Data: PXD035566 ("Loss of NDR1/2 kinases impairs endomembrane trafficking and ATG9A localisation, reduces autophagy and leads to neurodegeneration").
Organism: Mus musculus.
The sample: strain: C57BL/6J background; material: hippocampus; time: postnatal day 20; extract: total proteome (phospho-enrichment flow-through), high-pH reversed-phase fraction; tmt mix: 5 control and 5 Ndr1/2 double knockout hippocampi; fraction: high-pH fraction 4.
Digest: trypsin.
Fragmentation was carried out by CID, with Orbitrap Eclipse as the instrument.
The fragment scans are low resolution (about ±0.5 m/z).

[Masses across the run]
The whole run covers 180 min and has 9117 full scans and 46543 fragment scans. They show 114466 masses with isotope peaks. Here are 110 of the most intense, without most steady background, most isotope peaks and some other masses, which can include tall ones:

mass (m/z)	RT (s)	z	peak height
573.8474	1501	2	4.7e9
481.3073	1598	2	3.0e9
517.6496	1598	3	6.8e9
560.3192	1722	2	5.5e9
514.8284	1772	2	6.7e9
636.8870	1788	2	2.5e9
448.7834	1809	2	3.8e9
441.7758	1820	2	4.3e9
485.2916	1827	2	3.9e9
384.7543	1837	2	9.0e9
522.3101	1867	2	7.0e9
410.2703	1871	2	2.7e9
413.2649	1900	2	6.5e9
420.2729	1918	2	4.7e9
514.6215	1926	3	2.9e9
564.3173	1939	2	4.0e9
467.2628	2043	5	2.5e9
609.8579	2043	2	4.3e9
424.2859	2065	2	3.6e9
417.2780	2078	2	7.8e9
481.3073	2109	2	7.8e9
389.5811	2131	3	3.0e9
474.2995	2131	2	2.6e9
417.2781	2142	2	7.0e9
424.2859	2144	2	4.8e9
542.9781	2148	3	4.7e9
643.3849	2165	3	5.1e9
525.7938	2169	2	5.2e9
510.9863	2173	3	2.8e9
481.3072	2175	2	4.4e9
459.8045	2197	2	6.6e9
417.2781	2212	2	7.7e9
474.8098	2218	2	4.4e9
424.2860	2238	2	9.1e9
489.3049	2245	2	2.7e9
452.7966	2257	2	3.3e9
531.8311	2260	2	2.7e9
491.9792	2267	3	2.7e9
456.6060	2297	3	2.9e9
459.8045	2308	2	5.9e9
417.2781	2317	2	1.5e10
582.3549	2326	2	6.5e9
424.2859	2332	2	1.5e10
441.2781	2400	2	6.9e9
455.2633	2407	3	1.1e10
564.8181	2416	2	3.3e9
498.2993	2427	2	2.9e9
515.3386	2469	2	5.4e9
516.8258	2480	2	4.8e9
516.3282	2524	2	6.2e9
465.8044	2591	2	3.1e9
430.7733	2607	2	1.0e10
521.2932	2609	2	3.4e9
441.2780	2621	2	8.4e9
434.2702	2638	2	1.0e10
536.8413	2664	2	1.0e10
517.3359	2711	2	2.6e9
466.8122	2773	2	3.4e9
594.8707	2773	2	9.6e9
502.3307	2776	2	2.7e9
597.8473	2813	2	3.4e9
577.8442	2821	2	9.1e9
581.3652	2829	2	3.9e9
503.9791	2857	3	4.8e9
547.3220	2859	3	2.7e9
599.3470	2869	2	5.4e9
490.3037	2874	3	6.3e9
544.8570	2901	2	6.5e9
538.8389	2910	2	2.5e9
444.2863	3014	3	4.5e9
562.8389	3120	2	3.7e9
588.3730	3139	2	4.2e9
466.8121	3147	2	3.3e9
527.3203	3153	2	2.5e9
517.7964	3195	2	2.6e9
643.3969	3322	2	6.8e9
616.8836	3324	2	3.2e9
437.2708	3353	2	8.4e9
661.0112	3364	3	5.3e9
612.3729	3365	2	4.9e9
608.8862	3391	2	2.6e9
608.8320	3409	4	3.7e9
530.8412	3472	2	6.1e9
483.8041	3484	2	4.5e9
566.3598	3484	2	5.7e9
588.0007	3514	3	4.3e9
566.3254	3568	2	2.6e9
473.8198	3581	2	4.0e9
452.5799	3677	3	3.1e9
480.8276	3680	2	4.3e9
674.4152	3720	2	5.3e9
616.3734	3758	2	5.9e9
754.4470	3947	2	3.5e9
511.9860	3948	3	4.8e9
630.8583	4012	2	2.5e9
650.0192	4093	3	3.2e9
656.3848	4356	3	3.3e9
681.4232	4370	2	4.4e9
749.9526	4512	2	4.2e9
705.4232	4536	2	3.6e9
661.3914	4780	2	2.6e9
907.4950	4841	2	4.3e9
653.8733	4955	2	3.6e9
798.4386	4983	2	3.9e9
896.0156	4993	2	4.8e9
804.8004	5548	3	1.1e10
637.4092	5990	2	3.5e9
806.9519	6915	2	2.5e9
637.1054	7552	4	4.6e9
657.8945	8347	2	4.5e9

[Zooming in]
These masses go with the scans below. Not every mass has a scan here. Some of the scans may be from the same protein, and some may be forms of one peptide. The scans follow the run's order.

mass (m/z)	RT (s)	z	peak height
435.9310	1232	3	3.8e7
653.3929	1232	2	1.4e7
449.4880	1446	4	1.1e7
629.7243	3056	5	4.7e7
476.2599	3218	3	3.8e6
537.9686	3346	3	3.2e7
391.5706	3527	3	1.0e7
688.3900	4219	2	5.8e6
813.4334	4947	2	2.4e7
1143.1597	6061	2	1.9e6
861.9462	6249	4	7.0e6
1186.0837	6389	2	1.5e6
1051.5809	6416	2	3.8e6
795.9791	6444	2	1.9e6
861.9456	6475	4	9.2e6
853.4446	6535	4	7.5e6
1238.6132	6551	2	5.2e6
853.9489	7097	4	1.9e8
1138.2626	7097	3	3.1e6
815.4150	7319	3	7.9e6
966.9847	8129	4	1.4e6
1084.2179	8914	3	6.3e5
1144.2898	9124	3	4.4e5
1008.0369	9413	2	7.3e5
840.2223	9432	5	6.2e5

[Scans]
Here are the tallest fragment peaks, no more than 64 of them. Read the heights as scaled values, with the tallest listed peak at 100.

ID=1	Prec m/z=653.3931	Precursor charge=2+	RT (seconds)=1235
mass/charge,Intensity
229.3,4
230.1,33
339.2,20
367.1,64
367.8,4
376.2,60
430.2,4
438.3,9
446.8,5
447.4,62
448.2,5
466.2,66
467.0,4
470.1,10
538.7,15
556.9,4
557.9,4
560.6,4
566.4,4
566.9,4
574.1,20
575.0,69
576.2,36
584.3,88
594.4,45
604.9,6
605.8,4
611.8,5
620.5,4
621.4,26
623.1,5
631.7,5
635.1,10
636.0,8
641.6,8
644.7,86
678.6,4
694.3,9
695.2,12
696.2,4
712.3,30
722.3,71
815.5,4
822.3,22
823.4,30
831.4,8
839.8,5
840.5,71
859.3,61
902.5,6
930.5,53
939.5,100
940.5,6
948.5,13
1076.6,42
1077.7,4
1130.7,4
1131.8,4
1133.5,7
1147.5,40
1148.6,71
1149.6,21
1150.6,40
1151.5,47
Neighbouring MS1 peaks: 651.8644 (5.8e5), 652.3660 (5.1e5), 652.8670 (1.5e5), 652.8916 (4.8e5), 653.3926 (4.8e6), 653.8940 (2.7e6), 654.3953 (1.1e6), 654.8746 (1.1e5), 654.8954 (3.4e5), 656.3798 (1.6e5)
Potential peptides:
1. (tmt)-HVQQHAK(tmt) [very strong]
Protein: Catechol O-methyltransferase (Comt, O88587)
Annotation: {"939.5": "y6", "584.3": "y3", "644.7": "p-H2O++", "840.5": "y5", "722.3": "b4", "466.2": "b2", "367.1": "b1", "447.4": "y2", "859.3": "b5", "376.2": "y1", "930.5": "b6", "594.4": "b3", "712.3": "y4", "339.2": "a1", "470.1": "y6++", "694.3": "a4 or y4-H2O", "438.3": "a2", "831.4": "a5", "940.5": "y6 isotope", "902.5": "a6", "467.0": "b2 isotope"}

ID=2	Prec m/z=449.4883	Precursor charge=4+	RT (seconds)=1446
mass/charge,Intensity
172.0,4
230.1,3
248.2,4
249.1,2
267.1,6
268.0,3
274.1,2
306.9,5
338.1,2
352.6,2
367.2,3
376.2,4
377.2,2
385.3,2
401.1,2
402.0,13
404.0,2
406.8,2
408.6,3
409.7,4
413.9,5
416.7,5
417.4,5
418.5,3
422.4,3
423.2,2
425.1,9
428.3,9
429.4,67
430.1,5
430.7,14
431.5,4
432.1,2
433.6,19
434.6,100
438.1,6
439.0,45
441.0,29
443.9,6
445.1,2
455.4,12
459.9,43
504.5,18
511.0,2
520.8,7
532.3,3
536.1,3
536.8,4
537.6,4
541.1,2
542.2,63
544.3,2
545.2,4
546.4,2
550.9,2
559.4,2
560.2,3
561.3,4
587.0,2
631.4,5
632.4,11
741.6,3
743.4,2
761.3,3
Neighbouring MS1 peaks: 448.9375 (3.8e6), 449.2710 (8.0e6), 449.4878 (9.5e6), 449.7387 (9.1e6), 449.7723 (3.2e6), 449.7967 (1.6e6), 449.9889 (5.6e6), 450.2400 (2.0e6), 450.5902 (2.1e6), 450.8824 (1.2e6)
Potential peptides: no confident match

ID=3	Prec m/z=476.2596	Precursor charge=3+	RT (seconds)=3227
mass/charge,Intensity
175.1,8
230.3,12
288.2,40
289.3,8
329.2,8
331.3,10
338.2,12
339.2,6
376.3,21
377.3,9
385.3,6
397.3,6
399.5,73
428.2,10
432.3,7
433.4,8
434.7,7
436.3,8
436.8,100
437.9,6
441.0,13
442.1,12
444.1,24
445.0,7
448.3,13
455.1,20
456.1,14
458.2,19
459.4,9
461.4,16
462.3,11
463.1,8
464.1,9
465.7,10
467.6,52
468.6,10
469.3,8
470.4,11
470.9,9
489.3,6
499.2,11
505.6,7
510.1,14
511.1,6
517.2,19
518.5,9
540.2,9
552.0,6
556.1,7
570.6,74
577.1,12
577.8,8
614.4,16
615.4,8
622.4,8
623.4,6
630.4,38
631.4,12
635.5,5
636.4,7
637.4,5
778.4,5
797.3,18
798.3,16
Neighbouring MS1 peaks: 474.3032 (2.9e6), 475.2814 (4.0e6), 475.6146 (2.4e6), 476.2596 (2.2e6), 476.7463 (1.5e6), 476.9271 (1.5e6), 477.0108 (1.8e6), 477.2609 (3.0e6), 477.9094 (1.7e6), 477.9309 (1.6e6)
Potential peptides:
1. (tmt)-LSSIPC(cam)HDIR [strong]
Protein: Sphingosine-1-phosphate phosphatase 1 (Sgpp1, Q9JI99)
Annotation: {"570.6": "b8++", "399.5": "y6++", "288.2": "y2", "630.4": "b4", "444.1": "b6++", "517.2": "b3", "797.3": "y6", "631.4": "b4 isotope", "470.4": "p-H2O+++", "499.2": "y8++ or b3-H2O", "540.2": "y4", "175.1": "y1", "489.3": "a3"}

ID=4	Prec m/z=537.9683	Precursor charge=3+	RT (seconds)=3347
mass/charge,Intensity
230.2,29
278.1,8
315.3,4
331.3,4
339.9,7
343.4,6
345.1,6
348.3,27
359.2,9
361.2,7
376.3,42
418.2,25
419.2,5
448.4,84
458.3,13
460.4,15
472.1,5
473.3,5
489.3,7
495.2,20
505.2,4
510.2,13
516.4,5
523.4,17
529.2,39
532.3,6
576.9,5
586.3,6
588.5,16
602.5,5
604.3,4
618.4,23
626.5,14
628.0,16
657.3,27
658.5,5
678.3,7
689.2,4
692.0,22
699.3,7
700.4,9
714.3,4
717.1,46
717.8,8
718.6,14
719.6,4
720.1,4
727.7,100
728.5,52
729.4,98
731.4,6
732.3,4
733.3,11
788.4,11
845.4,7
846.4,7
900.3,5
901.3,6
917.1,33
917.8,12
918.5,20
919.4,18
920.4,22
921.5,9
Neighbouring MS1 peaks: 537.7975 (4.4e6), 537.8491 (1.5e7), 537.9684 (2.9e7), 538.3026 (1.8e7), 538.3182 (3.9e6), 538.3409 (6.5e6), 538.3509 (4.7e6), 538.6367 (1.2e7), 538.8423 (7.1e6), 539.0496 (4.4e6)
Potential peptides:
1. (tmt)-MVQEAERYK(tmt) [very strong]
Protein: Heat shock-related 70 kDa protein 2 (Hspa2, P17156) (or a close relative)
Annotation: {"448.4": "y5++", "376.3": "y1", "348.3": "y3++", "418.2": "y8+++", "588.5": "b3", "460.4": "b2", "626.5": "y8++", "788.4": "b5", "359.2": "b4++ or y1-NH3", "361.2": "b1", "576.9": "y7++"}

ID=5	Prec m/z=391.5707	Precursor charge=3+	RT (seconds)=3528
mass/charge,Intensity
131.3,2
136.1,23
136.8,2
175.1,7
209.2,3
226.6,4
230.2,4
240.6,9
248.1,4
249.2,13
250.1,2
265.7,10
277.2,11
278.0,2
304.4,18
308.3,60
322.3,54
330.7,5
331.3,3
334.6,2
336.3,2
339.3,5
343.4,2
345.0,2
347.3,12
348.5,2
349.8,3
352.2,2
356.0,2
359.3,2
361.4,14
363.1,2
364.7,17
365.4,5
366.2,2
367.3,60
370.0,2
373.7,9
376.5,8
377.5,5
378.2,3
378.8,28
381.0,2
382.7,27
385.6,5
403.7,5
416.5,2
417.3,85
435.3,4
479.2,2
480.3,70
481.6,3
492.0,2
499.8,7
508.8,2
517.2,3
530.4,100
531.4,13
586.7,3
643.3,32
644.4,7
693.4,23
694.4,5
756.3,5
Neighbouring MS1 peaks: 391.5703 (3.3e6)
Potential peptides:
1. (tmt)-HLYILER [very strong]
Protein: [F-actin]-monooxygenase MICAL1 (Mical1, Q8VDP3)
Annotation: {"530.4": "y4", "417.3": "y3", "480.3": "b2", "367.3": "b1", "322.3": "b3++", "643.3": "b3", "378.8": "b4++", "136.1": "imm. Y", "693.4": "y5", "304.4": "y2", "531.4": "y4 isotope", "347.3": "y5++", "265.7": "y4++", "240.6": "b2++", "644.4": "b3 isotope", "499.8": "b6++", "175.1": "y1", "403.7": "y6++", "694.4": "y5 isotope", "339.3": "a1", "435.3": "b5++", "209.2": "y3++"}

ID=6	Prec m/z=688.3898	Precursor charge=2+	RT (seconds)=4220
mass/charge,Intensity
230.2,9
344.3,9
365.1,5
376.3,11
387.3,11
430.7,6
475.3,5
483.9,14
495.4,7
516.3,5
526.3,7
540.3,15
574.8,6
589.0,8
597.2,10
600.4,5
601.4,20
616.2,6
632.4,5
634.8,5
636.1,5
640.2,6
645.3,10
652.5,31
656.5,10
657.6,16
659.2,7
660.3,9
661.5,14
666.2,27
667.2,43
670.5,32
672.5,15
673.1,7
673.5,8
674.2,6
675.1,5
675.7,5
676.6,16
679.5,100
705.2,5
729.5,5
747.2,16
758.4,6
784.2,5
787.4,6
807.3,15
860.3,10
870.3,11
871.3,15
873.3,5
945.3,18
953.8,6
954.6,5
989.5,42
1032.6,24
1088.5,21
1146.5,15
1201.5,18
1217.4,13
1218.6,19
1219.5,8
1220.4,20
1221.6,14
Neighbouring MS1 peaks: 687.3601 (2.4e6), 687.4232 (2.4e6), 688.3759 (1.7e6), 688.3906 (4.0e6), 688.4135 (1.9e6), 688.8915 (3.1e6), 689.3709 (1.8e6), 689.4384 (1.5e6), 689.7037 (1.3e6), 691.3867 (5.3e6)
Potential peptides:
1. (tmt)-NSGTSALEVLR [very strong]
Protein: Voltage-dependent R-type calcium channel subunit alpha-1E (Cacna1e, Q61290)
Annotation: {"679.5": "p-H2O++", "989.5": "b8", "1032.6": "y10", "1088.5": "b9", "1201.5": "b10", "945.3": "y9", "747.2": "b6", "871.3": "y8-NH3", "387.3": "y3", "860.3": "b7", "344.3": "b1", "589.0": "b4", "659.2": "b5-NH3", "787.4": "y7", "516.3": "y4"}

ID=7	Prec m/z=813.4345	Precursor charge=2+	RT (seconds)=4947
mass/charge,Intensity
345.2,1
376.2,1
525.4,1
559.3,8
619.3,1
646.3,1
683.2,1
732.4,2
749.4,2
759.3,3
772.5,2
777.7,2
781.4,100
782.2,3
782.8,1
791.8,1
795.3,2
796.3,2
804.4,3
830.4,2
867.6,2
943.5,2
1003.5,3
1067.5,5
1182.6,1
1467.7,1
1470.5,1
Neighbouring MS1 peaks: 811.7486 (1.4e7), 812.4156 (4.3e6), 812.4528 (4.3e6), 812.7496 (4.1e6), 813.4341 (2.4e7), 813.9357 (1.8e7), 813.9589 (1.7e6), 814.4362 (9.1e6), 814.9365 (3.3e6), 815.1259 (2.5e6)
Potential peptides:
1. (tmt)-DVDSLALC(cam)M(ox)K(tmt) [very strong]
Protein: Fatty-acid amide hydrolase 1 (Faah, O08914)
Annotation: {"559.3": "b3", "1067.5": "y7", "804.4": "p-H2O++", "759.3": "b5", "830.4": "b6", "943.5": "b7", "376.2": "y1", "683.2": "y3", "646.3": "b4"}

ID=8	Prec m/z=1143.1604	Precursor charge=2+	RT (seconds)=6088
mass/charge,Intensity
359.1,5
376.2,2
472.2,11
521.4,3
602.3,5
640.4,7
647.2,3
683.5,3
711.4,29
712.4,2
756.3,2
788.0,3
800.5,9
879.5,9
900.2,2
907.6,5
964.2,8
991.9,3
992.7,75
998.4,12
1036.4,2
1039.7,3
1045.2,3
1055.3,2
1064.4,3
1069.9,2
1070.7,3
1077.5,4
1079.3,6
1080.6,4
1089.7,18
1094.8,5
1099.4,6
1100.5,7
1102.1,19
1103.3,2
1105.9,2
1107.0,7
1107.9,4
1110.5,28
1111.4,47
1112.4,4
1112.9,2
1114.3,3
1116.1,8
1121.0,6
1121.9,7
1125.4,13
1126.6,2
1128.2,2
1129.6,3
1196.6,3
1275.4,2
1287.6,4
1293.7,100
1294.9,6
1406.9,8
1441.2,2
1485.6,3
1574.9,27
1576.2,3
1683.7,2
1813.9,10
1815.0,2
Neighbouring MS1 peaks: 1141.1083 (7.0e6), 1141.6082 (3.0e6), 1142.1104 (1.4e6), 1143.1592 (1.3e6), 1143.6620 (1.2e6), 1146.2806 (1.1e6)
Potential peptides:
1. (tmt)-EIPAAPALPPTPTPTPEK(tmt) [very strong]
Protein: Protein PRRC2A (Prrc2a, Q7TSC1)
Annotation: {"1293.7": "y10", "992.7": "b8", "711.4": "b5", "1574.9": "y13", "1089.7": "b9", "998.4": "y7", "472.2": "b2", "1813.9": "y16", "879.5": "b7", "800.5": "y5", "964.2": "y17++", "1406.9": "y11", "640.4": "b4", "1294.9": "y10 isotope", "1099.4": "y8", "907.6": "y16++", "602.3": "y3", "1287.6": "b11", "683.5": "a5", "788.0": "y13++", "1196.6": "y9", "712.4": "b5 isotope", "376.2": "y1", "1815.0": "y16 isotope"}

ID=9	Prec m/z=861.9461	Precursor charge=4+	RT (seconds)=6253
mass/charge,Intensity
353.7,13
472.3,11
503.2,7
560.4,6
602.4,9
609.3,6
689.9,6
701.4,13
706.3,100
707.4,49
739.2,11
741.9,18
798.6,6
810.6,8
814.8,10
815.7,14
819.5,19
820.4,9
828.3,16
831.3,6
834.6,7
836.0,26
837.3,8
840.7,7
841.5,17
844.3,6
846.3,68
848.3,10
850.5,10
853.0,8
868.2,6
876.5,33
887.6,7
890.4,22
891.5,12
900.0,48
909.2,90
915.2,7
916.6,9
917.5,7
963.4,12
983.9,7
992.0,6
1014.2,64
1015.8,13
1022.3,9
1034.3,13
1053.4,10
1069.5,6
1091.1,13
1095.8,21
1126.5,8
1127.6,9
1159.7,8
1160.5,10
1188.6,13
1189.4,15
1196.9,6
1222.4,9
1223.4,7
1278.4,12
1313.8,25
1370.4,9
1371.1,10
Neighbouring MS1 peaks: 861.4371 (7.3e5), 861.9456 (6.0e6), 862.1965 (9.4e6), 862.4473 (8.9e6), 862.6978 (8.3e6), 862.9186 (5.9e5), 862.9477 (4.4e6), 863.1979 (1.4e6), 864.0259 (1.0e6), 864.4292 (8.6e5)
Potential peptides: no reliable match

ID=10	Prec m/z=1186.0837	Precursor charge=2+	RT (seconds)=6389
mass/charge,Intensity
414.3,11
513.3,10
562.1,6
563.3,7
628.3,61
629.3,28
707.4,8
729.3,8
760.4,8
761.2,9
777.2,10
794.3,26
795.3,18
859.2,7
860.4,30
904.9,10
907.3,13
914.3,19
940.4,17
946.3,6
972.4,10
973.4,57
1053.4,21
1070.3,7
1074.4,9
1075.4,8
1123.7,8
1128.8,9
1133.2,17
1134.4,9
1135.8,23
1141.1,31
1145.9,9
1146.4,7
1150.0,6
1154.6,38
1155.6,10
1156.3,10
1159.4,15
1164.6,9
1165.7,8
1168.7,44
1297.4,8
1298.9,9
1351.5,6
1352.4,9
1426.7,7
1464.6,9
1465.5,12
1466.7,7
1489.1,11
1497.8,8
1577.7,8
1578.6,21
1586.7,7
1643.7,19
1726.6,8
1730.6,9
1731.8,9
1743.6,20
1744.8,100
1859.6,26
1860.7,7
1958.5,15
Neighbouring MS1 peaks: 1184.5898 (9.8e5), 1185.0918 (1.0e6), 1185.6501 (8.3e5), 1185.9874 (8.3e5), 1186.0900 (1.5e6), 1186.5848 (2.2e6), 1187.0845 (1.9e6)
Potential peptides:
1. (tmt)-ALVDTGC(cam)QYNLISSAC(cam)VDR [very strong]
Protein: Nuclear receptor-interacting protein 3 (Nrip3, Q9JJR9)
Annotation: {"628.3": "b4", "629.3": "b4 isotope", "794.3": "y7", "907.3": "y8", "414.3": "b2", "513.3": "b3", "777.2": "y7-NH3", "1464.6": "b11", "1074.4": "b8", "1577.7": "b12", "707.4": "y6", "729.3": "b5", "1726.6": "y15-NH3", "1351.5": "b10", "946.3": "b7"}

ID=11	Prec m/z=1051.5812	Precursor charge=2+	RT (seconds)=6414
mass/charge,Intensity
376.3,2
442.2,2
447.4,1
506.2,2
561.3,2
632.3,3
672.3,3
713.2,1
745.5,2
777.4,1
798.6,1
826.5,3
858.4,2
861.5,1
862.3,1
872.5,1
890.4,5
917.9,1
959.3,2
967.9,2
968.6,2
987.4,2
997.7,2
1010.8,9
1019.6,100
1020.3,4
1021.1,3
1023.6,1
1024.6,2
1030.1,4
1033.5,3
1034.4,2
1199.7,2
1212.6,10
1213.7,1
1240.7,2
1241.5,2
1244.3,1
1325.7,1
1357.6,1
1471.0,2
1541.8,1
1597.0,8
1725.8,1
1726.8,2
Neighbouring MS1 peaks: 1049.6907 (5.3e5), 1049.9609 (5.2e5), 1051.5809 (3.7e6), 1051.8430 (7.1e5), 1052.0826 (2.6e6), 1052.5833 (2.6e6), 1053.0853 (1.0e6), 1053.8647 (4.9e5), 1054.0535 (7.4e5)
Potential peptides:
1. (tmt)-M(ox)EPSSLPQEIIANAK(tmt) [very strong]
Protein: Voltage-dependent R-type calcium channel subunit alpha-1E (Cacna1e, Q61290)
Annotation: {"1212.6": "y9", "1597.0": "y13", "890.4": "b6", "632.3": "y4", "672.3": "b4-H2O", "745.5": "y5", "561.3": "y3", "506.2": "b2", "1471.0": "b11", "1726.8": "b14", "1213.7": "y9 isotope", "1541.8": "b12", "1357.6": "b10"}

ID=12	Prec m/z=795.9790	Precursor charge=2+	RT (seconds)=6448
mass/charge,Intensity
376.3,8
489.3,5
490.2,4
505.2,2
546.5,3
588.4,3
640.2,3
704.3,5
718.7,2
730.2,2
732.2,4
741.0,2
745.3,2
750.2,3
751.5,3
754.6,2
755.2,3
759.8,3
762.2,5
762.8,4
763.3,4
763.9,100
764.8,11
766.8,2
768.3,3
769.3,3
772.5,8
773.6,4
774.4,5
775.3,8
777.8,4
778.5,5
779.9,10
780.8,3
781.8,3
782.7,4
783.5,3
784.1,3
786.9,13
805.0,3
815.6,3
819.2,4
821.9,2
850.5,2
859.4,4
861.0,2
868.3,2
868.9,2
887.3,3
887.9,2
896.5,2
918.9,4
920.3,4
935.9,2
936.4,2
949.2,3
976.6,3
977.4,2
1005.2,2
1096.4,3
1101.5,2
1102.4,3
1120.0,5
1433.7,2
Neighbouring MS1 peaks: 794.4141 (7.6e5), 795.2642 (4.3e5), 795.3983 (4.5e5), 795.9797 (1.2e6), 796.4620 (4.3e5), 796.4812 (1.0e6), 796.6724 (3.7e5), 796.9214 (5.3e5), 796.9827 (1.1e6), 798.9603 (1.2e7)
Potential peptides:
1. (tmt)-IM(ox)VDDAIVIK(tmt) [strong]
Protein: Autophagy-related protein 2 homolog B (Atg2b, Q80XK6)
Annotation: {"786.9": "p-H2O++", "376.3": "y1", "772.5": "y5", "489.3": "y2", "704.3": "b4", "773.6": "y5 isotope", "1102.4": "b8", "588.4": "y3", "1101.5": "y8"}

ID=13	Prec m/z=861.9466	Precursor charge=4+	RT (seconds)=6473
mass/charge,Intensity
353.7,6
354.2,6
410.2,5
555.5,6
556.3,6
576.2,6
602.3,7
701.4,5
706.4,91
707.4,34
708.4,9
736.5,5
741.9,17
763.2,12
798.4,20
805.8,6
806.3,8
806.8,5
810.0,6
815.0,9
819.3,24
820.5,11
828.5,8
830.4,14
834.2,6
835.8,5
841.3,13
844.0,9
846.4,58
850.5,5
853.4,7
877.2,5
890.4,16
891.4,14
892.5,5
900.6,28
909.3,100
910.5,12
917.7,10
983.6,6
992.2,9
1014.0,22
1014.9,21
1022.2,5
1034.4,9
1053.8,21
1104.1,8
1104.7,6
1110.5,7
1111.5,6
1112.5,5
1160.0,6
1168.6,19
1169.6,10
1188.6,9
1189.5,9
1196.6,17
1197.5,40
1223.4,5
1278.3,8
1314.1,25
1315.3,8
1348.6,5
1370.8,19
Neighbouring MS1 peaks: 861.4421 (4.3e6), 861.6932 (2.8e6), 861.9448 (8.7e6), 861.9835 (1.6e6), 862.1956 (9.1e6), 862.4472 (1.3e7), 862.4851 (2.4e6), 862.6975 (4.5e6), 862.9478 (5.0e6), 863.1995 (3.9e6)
Potential peptides:
1. (tmt)-TTGIVM(ox)DSGDGVTHTVP(ox)IYEGYALPHAILR [weak]
2. (tmt)-TTGIVM(ox)DSGDGVTH(ox)TVPIYEGYALPHAILR [very weak]
Same sequence; the site is what is uncertain.
Protein: Actin, cytoplasmic 2 (Actg1, P63260) (or a close relative), if the peptide is right
Annotation, assuming the first: {"909.3": "b16++", "706.4": "y6", "707.4": "y6 isotope", "819.3": "y7", "1196.6": "b21++", "741.9": "y20+++", "890.4": "y8", "830.4": "b6-H2O", "820.5": "y7 isotope", "1034.4": "y18++", "815.0": "y14++", "1278.3": "b22++", "602.3": "b4", "1110.5": "y10", "983.6": "y17++", "353.7": "y6++", "850.5": "b15-H2O++", "701.4": "b5", "410.2": "y7++", "1022.2": "b18++"}

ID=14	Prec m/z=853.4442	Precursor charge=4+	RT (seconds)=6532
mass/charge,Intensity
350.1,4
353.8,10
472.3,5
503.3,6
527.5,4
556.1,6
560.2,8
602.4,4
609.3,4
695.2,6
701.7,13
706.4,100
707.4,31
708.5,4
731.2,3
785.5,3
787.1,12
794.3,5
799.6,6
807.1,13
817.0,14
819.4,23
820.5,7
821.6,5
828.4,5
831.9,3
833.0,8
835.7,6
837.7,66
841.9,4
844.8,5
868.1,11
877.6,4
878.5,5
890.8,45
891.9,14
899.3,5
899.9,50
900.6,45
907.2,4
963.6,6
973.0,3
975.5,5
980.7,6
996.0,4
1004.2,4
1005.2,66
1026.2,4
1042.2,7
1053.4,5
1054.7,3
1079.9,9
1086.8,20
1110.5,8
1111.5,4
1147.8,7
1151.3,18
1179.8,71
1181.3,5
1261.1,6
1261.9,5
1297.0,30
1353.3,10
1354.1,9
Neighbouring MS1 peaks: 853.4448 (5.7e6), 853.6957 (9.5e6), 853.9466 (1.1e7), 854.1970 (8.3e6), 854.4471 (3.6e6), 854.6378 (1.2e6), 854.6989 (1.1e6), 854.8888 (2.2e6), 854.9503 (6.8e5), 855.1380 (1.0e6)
Potential peptides:
1. (tmt)-TTGIVM(ox)DSGD(-h2o)GVTHTVPIYEGYALPHAILR [moderate]
2. (tmt)-TTGIVM(ox)D(-h2o)SGDGVTHTVPIYEGYALPHAILR [very weak]
3. (tmt)-TTGIVM(ox)DS(-h2o)GDGVTHTVPIYEGYALPHAILR [very weak]
Same sequence; the site is what is uncertain.
Protein: Actin, cytoplasmic 2 (Actg1, P63260) (or a close relative)
Annotation, assuming the first: {"706.4": "y6", "1179.8": "b21++", "1005.2": "b18++", "899.9": "b16++", "890.8": "y8 or b16-H2O++", "707.4": "y6 isotope", "1297.0": "b23++", "819.4": "y7", "1086.8": "b19++", "1151.3": "b20++", "817.0": "y23+++", "701.7": "b5 or y12++", "807.1": "y14++", "1353.3": "b24++", "353.8": "y6++", "1079.9": "b29+++", "1110.5": "y10", "820.5": "y7 isotope", "963.6": "b7", "1261.1": "b22++", "975.5": "y17++", "1181.3": "y22++", "472.3": "y4", "609.3": "y5", "907.2": "y16++", "527.5": "y9++", "1111.5": "y10 isotope", "1026.2": "y18++", "602.4": "b4"}

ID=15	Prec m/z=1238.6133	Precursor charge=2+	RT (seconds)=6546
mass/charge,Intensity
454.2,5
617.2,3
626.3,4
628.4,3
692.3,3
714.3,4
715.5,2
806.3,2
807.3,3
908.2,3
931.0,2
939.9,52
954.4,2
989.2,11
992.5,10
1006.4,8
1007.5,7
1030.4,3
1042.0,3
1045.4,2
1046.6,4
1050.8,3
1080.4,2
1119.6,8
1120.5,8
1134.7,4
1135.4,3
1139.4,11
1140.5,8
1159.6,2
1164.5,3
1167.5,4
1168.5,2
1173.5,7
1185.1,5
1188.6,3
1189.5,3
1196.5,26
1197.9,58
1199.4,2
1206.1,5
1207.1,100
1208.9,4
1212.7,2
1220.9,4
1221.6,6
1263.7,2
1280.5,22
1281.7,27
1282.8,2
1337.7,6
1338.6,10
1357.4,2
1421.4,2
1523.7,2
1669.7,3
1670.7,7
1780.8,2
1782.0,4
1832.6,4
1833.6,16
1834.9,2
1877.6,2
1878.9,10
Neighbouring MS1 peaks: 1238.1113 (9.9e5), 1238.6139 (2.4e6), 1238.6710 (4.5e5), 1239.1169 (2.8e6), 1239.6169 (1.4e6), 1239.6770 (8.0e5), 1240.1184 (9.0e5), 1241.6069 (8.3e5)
Potential peptides:
1. (tmt)-DLYANTVLSGGTTM(ox)YP(ox)GIADR [very weak]
2. (tmt)-DLYANTVLSGGTTM(ox)YP(ox)GLADR [very weak]
Mass alone cannot separate the I and L versions.
Protein: Actin, cytoplasmic 2 (Actg1, P63260) (or a close relative), if the peptide is right
Annotation, assuming the first: {"1196.5": "y11-NH3", "1139.4": "y10-NH3", "989.2": "b7-NH3", "1006.4": "b7", "1140.5": "y10-NH3 isotope", "1119.6": "b8", "1670.7": "y16", "626.3": "y6-H2O", "692.3": "b4", "1189.5": "b9-NH3", "1669.7": "b14", "807.3": "y7", "1188.6": "b9-H2O", "954.4": "y8", "806.3": "b5", "1263.7": "b10"}

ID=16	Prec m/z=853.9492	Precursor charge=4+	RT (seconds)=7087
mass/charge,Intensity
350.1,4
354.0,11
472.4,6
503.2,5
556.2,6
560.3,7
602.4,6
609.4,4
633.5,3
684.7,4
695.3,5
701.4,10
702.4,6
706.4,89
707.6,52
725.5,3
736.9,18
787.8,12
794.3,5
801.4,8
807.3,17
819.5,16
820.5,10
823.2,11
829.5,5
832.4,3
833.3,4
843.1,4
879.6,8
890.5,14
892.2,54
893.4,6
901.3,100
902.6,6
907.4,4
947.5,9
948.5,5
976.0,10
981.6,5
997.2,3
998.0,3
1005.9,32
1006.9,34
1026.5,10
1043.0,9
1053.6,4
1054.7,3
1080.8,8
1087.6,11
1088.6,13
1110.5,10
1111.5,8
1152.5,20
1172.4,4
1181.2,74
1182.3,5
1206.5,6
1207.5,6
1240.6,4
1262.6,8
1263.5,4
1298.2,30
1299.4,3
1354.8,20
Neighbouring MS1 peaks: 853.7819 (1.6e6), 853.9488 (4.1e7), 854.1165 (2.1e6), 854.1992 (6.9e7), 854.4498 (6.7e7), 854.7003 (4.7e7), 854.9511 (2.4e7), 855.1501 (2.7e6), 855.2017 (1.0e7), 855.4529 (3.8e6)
Potential peptides:
1. (tmt)-TTGIVMDSGDGVTHTVPIYEGYALPHAILR [very strong]
Protein: Actin, cytoplasmic 2 (Actg1, P63260) (or a close relative)
Annotation: {"901.3": "b16++", "706.4": "y6", "892.2": "b16-H2O++", "707.6": "y6 isotope", "1005.9": "b18++", "1152.5": "b20++ or y21-H2O++", "819.5": "y7", "890.5": "y8", "1087.6": "b19++", "354.0": "y6++", "701.4": "b5", "820.5": "y7 isotope", "976.0": "y17++", "1110.5": "y10", "1026.5": "y18++", "947.5": "b7", "1111.5": "y10 isotope", "472.4": "y4", "602.4": "b4", "1206.5": "b10", "702.4": "b5 isotope", "948.5": "b7 isotope", "1053.6": "y9", "609.4": "y5", "832.4": "b6", "1054.7": "y9 isotope"}

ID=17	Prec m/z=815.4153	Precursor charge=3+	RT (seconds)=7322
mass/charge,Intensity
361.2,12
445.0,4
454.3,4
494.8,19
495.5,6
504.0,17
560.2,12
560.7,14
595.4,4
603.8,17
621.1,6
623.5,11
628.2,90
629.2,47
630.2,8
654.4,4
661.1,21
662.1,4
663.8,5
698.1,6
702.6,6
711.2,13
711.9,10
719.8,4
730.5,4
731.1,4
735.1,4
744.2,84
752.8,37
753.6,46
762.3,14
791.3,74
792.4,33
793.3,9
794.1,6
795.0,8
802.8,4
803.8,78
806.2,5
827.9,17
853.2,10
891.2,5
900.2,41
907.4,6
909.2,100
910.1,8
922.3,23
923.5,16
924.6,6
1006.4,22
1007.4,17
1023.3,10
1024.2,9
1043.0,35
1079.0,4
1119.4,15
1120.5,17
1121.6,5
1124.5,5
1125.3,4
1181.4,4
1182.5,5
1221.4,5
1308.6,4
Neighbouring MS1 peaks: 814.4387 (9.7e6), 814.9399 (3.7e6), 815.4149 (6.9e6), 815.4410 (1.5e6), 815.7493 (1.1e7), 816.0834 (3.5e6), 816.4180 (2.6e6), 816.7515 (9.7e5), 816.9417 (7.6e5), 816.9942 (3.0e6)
Potential peptides:
1. (tmt)-DLYANTVLSGGTTMYPGIADR [weak]
2. (tmt)-DLYANTVLSGGTTMYPGLADR [weak]
Mass alone cannot separate the I and L versions.
Protein: Actin, cytoplasmic 2 (Actg1, P63260) (or a close relative)
Annotation, assuming the first: {"909.2": "b15++", "628.2": "y6", "791.3": "y7", "629.2": "y6 isotope", "752.8": "b13-H2O++", "1043.0": "b18++", "792.4": "y7 isotope", "922.3": "y8", "1006.4": "b7", "661.1": "b11++", "827.9": "b14++", "1007.4": "b7 isotope", "603.8": "b9++", "923.5": "y8 isotope", "1119.4": "b8", "762.3": "b13++", "711.2": "b12++ or y14-NH3++", "560.2": "b8++", "361.2": "y3", "623.5": "b10-H2O++", "1023.3": "y9", "907.4": "b6", "806.2": "b5", "1124.5": "y10", "719.8": "y14++", "654.4": "y13-H2O++", "1181.4": "y11"}

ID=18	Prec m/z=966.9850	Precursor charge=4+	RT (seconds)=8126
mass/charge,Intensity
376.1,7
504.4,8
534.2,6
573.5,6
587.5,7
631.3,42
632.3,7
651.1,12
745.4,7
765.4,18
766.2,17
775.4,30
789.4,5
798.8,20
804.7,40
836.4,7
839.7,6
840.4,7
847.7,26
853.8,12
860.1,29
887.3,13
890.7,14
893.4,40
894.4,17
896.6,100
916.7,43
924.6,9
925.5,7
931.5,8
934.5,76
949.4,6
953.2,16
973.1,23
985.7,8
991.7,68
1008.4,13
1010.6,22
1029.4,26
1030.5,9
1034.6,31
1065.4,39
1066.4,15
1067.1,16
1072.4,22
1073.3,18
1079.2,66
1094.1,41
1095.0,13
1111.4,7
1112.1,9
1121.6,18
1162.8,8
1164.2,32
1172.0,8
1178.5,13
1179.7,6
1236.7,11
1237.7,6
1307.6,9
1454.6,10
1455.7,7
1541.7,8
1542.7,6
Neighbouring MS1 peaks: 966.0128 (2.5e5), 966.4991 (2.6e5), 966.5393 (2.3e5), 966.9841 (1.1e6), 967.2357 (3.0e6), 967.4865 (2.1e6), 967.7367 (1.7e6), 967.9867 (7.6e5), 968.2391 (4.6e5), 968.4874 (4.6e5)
Potential peptides:
1. (tmt)-GTGADGREAEGC(cam)GTVALLLEHSFELGDGANFQK(tmt) [very strong]
Protein: ER membrane protein complex subunit 10 (Emc10, Q3TAS6)
Annotation: {"896.6": "b24+++", "934.5": "b25+++", "991.7": "b27+++", "1079.2": "y28+++", "916.7": "b17++", "631.3": "b5", "1094.1": "b20++", "893.4": "y6", "804.7": "b22+++", "1065.4": "y8", "1164.2": "b32+++", "860.1": "b16++", "1029.4": "b19++", "973.1": "b18++", "1072.4": "b30+++", "1010.6": "b28+++", "765.4": "y4", "894.4": "y6 isotope", "953.2": "b26+++", "1066.4": "y8 isotope", "1008.4": "y7", "1178.5": "y9", "1454.6": "y11", "1307.6": "y10", "1541.7": "y12", "1162.8": "b21++", "504.4": "y2", "836.4": "y5", "376.1": "y1", "1455.7": "y11 isotope", "587.5": "b10++", "632.3": "b5 isotope", "839.7": "y13++", "1542.7": "y12 isotope", "1179.7": "y9 isotope"}

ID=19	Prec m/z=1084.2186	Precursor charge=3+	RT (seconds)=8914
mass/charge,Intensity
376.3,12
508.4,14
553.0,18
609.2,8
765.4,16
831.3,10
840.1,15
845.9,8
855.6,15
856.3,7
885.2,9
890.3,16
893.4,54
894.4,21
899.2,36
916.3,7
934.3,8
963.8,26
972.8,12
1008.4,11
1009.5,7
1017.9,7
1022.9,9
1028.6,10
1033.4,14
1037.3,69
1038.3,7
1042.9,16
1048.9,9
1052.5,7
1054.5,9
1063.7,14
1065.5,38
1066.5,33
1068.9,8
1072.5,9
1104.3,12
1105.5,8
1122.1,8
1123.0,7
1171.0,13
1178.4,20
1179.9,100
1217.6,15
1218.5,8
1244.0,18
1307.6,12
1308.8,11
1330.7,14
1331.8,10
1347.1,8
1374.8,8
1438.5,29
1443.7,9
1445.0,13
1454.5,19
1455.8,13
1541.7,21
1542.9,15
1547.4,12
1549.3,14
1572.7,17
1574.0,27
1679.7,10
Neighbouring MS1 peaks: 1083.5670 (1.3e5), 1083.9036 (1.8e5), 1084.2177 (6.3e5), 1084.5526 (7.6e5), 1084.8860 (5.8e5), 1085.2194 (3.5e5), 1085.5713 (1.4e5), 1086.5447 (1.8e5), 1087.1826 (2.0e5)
Against scan 18, this peptide measures about 614.28 Da lighter. Recurring here: that scan's y6, y7, y8, y9, y10, y11, y12 and y13++. Shifted by that mass, divided by the ion's charge: that scan's b17++ to 609.2 (b10++ here), b21++ to 855.6 (b14++ here).
Potential peptides:
1. (tmt)-EAEGC(cam)GTVALLLEHSFELGDGANFQK(tmt) [very strong]
Protein: ER membrane protein complex subunit 10 (Emc10, Q3TAS6)
Annotation: {"1179.9": "b20++", "1037.3": "b17++", "893.4": "y6", "1065.5": "y8", "899.2": "b15++", "1066.5": "y8 isotope", "894.4": "y6 isotope", "1541.7": "y12", "1178.4": "y9", "1454.5": "y11", "1244.0": "b22++", "1572.7": "b13", "765.4": "y4", "855.6": "b14++", "1217.6": "b10", "840.1": "y13++", "1330.7": "b11", "1033.4": "b8", "1104.3": "b9", "376.3": "y1", "1307.6": "y10", "972.8": "b16++", "1008.4": "y7", "1331.8": "b11 isotope", "1443.7": "b12", "1347.1": "y23++", "609.2": "b10++", "1218.5": "b10 isotope", "934.3": "b7", "1105.5": "b9 isotope", "1122.1": "b19++", "1017.9": "y16++", "1009.5": "y7 isotope", "916.3": "b7-H2O"}

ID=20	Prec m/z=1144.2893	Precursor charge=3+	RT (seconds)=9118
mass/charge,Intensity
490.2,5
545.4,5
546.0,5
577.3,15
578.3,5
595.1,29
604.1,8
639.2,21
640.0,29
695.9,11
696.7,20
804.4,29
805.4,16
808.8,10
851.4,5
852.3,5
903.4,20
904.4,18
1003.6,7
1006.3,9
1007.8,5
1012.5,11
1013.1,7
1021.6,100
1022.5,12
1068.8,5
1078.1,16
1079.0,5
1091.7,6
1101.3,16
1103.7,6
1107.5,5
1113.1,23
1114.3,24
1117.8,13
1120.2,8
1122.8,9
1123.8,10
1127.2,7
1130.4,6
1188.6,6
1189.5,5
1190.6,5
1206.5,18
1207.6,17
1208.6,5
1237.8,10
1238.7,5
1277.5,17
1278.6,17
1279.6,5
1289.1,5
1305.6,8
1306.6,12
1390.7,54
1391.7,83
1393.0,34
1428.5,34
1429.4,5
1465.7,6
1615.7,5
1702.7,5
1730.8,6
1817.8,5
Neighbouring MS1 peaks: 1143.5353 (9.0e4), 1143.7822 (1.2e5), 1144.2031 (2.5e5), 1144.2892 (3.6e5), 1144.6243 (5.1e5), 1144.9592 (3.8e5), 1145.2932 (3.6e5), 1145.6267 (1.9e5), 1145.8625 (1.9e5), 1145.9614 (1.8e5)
Potential peptides:
1. (tmt)-ATTESTSVTVAIPDVDPLVDSTVVNISNK(tmt) [strong]
Protein: Voltage-dependent R-type calcium channel subunit alpha-1E (Cacna1e, Q61290)
Annotation: {"1391.7": "y25-NH3++ or y25-H2O++", "1390.7": "b12", "804.4": "y5", "1113.1": "y19++", "639.2": "b11++", "903.4": "y6", "1206.5": "b10", "1207.6": "b10 isotope", "1278.6": "b11 isotope", "1277.5": "b11", "805.4": "y5 isotope", "1078.1": "y18++", "577.3": "y3", "1306.6": "y23++", "695.9": "b12++", "1012.5": "y17-NH3++ or y17-H2O++", "1305.6": "y10", "1103.7": "y8", "1188.6": "b10-H2O", "1107.5": "b9", "1190.6": "y9", "490.2": "y2", "578.3": "y3 isotope", "1189.5": "b10-H2O isotope", "851.4": "b15++"}

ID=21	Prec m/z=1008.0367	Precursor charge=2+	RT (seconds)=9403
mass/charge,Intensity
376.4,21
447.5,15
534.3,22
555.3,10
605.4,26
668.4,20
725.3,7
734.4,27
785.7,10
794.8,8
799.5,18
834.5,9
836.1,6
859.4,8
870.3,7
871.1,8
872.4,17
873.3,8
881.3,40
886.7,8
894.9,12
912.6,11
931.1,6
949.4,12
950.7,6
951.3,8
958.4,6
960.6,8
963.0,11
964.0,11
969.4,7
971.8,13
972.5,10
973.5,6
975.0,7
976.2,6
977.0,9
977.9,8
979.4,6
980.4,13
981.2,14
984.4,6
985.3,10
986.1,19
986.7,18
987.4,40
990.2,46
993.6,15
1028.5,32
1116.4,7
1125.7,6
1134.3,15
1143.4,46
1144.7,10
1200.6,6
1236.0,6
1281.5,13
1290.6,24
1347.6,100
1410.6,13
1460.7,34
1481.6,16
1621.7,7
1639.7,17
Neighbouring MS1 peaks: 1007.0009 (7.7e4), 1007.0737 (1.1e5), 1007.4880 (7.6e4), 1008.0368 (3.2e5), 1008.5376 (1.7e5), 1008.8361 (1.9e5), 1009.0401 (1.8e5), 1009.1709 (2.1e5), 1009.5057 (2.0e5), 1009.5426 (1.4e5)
Potential peptides:
1. LLAEQLGFDFFEASAK(tmt) [very strong]
Protein: Ras-related protein Rab-3B (Rab3b, Q9CZT8)
Annotation: {"1347.6": "y10", "1143.4": "y8", "987.4": "b9", "881.3": "y6", "1460.7": "y11", "1028.5": "y7", "734.4": "y5", "605.4": "y4", "1290.6": "y9", "534.3": "y3", "376.4": "y1", "668.4": "b6", "872.4": "b8", "1639.7": "b15", "1481.6": "b13", "1134.3": "b10", "1410.6": "b12", "1281.5": "b11", "894.9": "y14++", "555.3": "b5", "873.3": "b8 isotope", "794.8": "y12++", "859.4": "y13++", "725.3": "b7", "1116.4": "b10-H2O", "1621.7": "b15-H2O", "969.4": "b9-H2O"}

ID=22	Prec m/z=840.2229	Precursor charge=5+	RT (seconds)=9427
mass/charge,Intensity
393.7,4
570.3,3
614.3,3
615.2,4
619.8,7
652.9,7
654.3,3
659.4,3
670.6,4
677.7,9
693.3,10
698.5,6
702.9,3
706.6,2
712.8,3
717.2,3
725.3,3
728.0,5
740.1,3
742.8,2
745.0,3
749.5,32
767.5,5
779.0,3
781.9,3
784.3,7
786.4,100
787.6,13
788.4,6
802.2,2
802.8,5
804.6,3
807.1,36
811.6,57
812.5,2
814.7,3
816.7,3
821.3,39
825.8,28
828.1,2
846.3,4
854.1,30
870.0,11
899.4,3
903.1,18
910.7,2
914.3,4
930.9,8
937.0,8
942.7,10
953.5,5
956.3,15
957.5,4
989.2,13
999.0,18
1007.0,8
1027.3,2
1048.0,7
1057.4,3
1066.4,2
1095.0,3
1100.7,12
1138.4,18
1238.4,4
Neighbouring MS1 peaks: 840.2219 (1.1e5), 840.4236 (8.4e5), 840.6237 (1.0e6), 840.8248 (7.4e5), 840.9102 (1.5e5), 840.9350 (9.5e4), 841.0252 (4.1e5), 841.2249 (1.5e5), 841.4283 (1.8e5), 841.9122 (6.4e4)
Potential peptides:
1. (tmt)-ERPEISLPSDFEHTIHVGFDAVTGEFTGIPEQWAR [strong]
Protein: Isoform 2 of Serine/threonine-protein kinase PAK 3 (Pak3, Q61036-2)
Annotation: {"786.4": "y6", "903.1": "b22+++", "956.3": "y8", "870.0": "b21+++", "677.7": "b10++", "957.5": "y8 isotope", "899.4": "y7", "1057.4": "y9"}

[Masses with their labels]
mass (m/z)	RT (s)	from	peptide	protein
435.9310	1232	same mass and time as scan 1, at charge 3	(tmt)-HVQQHAK(tmt)	Comt
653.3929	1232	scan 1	(tmt)-HVQQHAK(tmt)	Comt
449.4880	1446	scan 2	unknown	-
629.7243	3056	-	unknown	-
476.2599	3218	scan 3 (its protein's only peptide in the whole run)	(tmt)-LSSIPC(cam)HDIR	Sgpp1 (rests on one peptide)
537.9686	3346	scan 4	(tmt)-MVQEAERYK(tmt)	Hspa2 (or a close relative)
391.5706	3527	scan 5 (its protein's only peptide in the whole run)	(tmt)-HLYILER	Mical1 (rests on one peptide)
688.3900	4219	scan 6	(tmt)-NSGTSALEVLR	Cacna1e
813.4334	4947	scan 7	(tmt)-DVDSLALC(cam)M(ox)K(tmt)	Faah
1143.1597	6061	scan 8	(tmt)-EIPAAPALPPTPTPTPEK(tmt)	Prrc2a
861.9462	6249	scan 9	unknown	-
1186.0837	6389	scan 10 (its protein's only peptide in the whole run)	(tmt)-ALVDTGC(cam)QYNLISSAC(cam)VDR	Nrip3 (rests on one peptide)
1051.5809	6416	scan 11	(tmt)-M(ox)EPSSLPQEIIANAK(tmt)	Cacna1e
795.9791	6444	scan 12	(tmt)-IM(ox)VDDAIVIK(tmt)	Atg2b
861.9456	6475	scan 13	(tmt)-TTGIVM(ox)DSGDGVTHTVP(ox)IYEGYALPHAILR (uncertain)	Actg1 (or a close relative), if the peptide is right
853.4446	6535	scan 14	(tmt)-TTGIVM(ox)DSGD(-h2o)GVTHTVPIYEGYALPHAILR (site uncertain)	Actg1 (or a close relative)
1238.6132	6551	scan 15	(tmt)-DLYANTVLSGGTTM(ox)YP(ox)GIADR (only a guess)	Actg1 (or a close relative), if the peptide is right
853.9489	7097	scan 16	(tmt)-TTGIVMDSGDGVTHTVPIYEGYALPHAILR	Actg1 (or a close relative)
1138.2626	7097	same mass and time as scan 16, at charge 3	(tmt)-TTGIVMDSGDGVTHTVPIYEGYALPHAILR	Actg1 (or a close relative)
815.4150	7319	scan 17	(tmt)-DLYANTVLSGGTTMYPGIADR (I or L uncertain)	Actg1 (or a close relative)
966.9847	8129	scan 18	(tmt)-GTGADGREAEGC(cam)GTVALLLEHSFELGDGANFQK(tmt)	Emc10
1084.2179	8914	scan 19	(tmt)-EAEGC(cam)GTVALLLEHSFELGDGANFQK(tmt)	Emc10
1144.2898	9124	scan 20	(tmt)-ATTESTSVTVAIPDVDPLVDSTVVNISNK(tmt)	Cacna1e
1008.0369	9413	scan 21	LLAEQLGFDFFEASAK(tmt)	Rab3b
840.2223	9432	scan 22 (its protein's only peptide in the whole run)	(tmt)-ERPEISLPSDFEHTIHVGFDAVTGEFTGIPEQWAR	Pak3 (rests on one peptide)

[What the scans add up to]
- Scans 6, 11 and 20: 3 peptides of Voltage-dependent R-type calcium channel subunit alpha-1E (Cacna1e, Q61290). These scans cover residues 402-412, 1065-1093 and 1905-1919 of its 2272 residues.
- Scans 14, 16 and 17: 2 peptides of Actin, cytoplasmic 2 (Actg1, P63260). These scans cover residues 148-177 and 292-312 of its 375 residues. Each could also come from a close relative. Scans 13 and 15 may belong here too.
- Scans 18 and 19: 2 peptides of ER membrane protein complex subunit 10 (Emc10, Q3TAS6). These scans cover residues 38-70 of its 258 residues.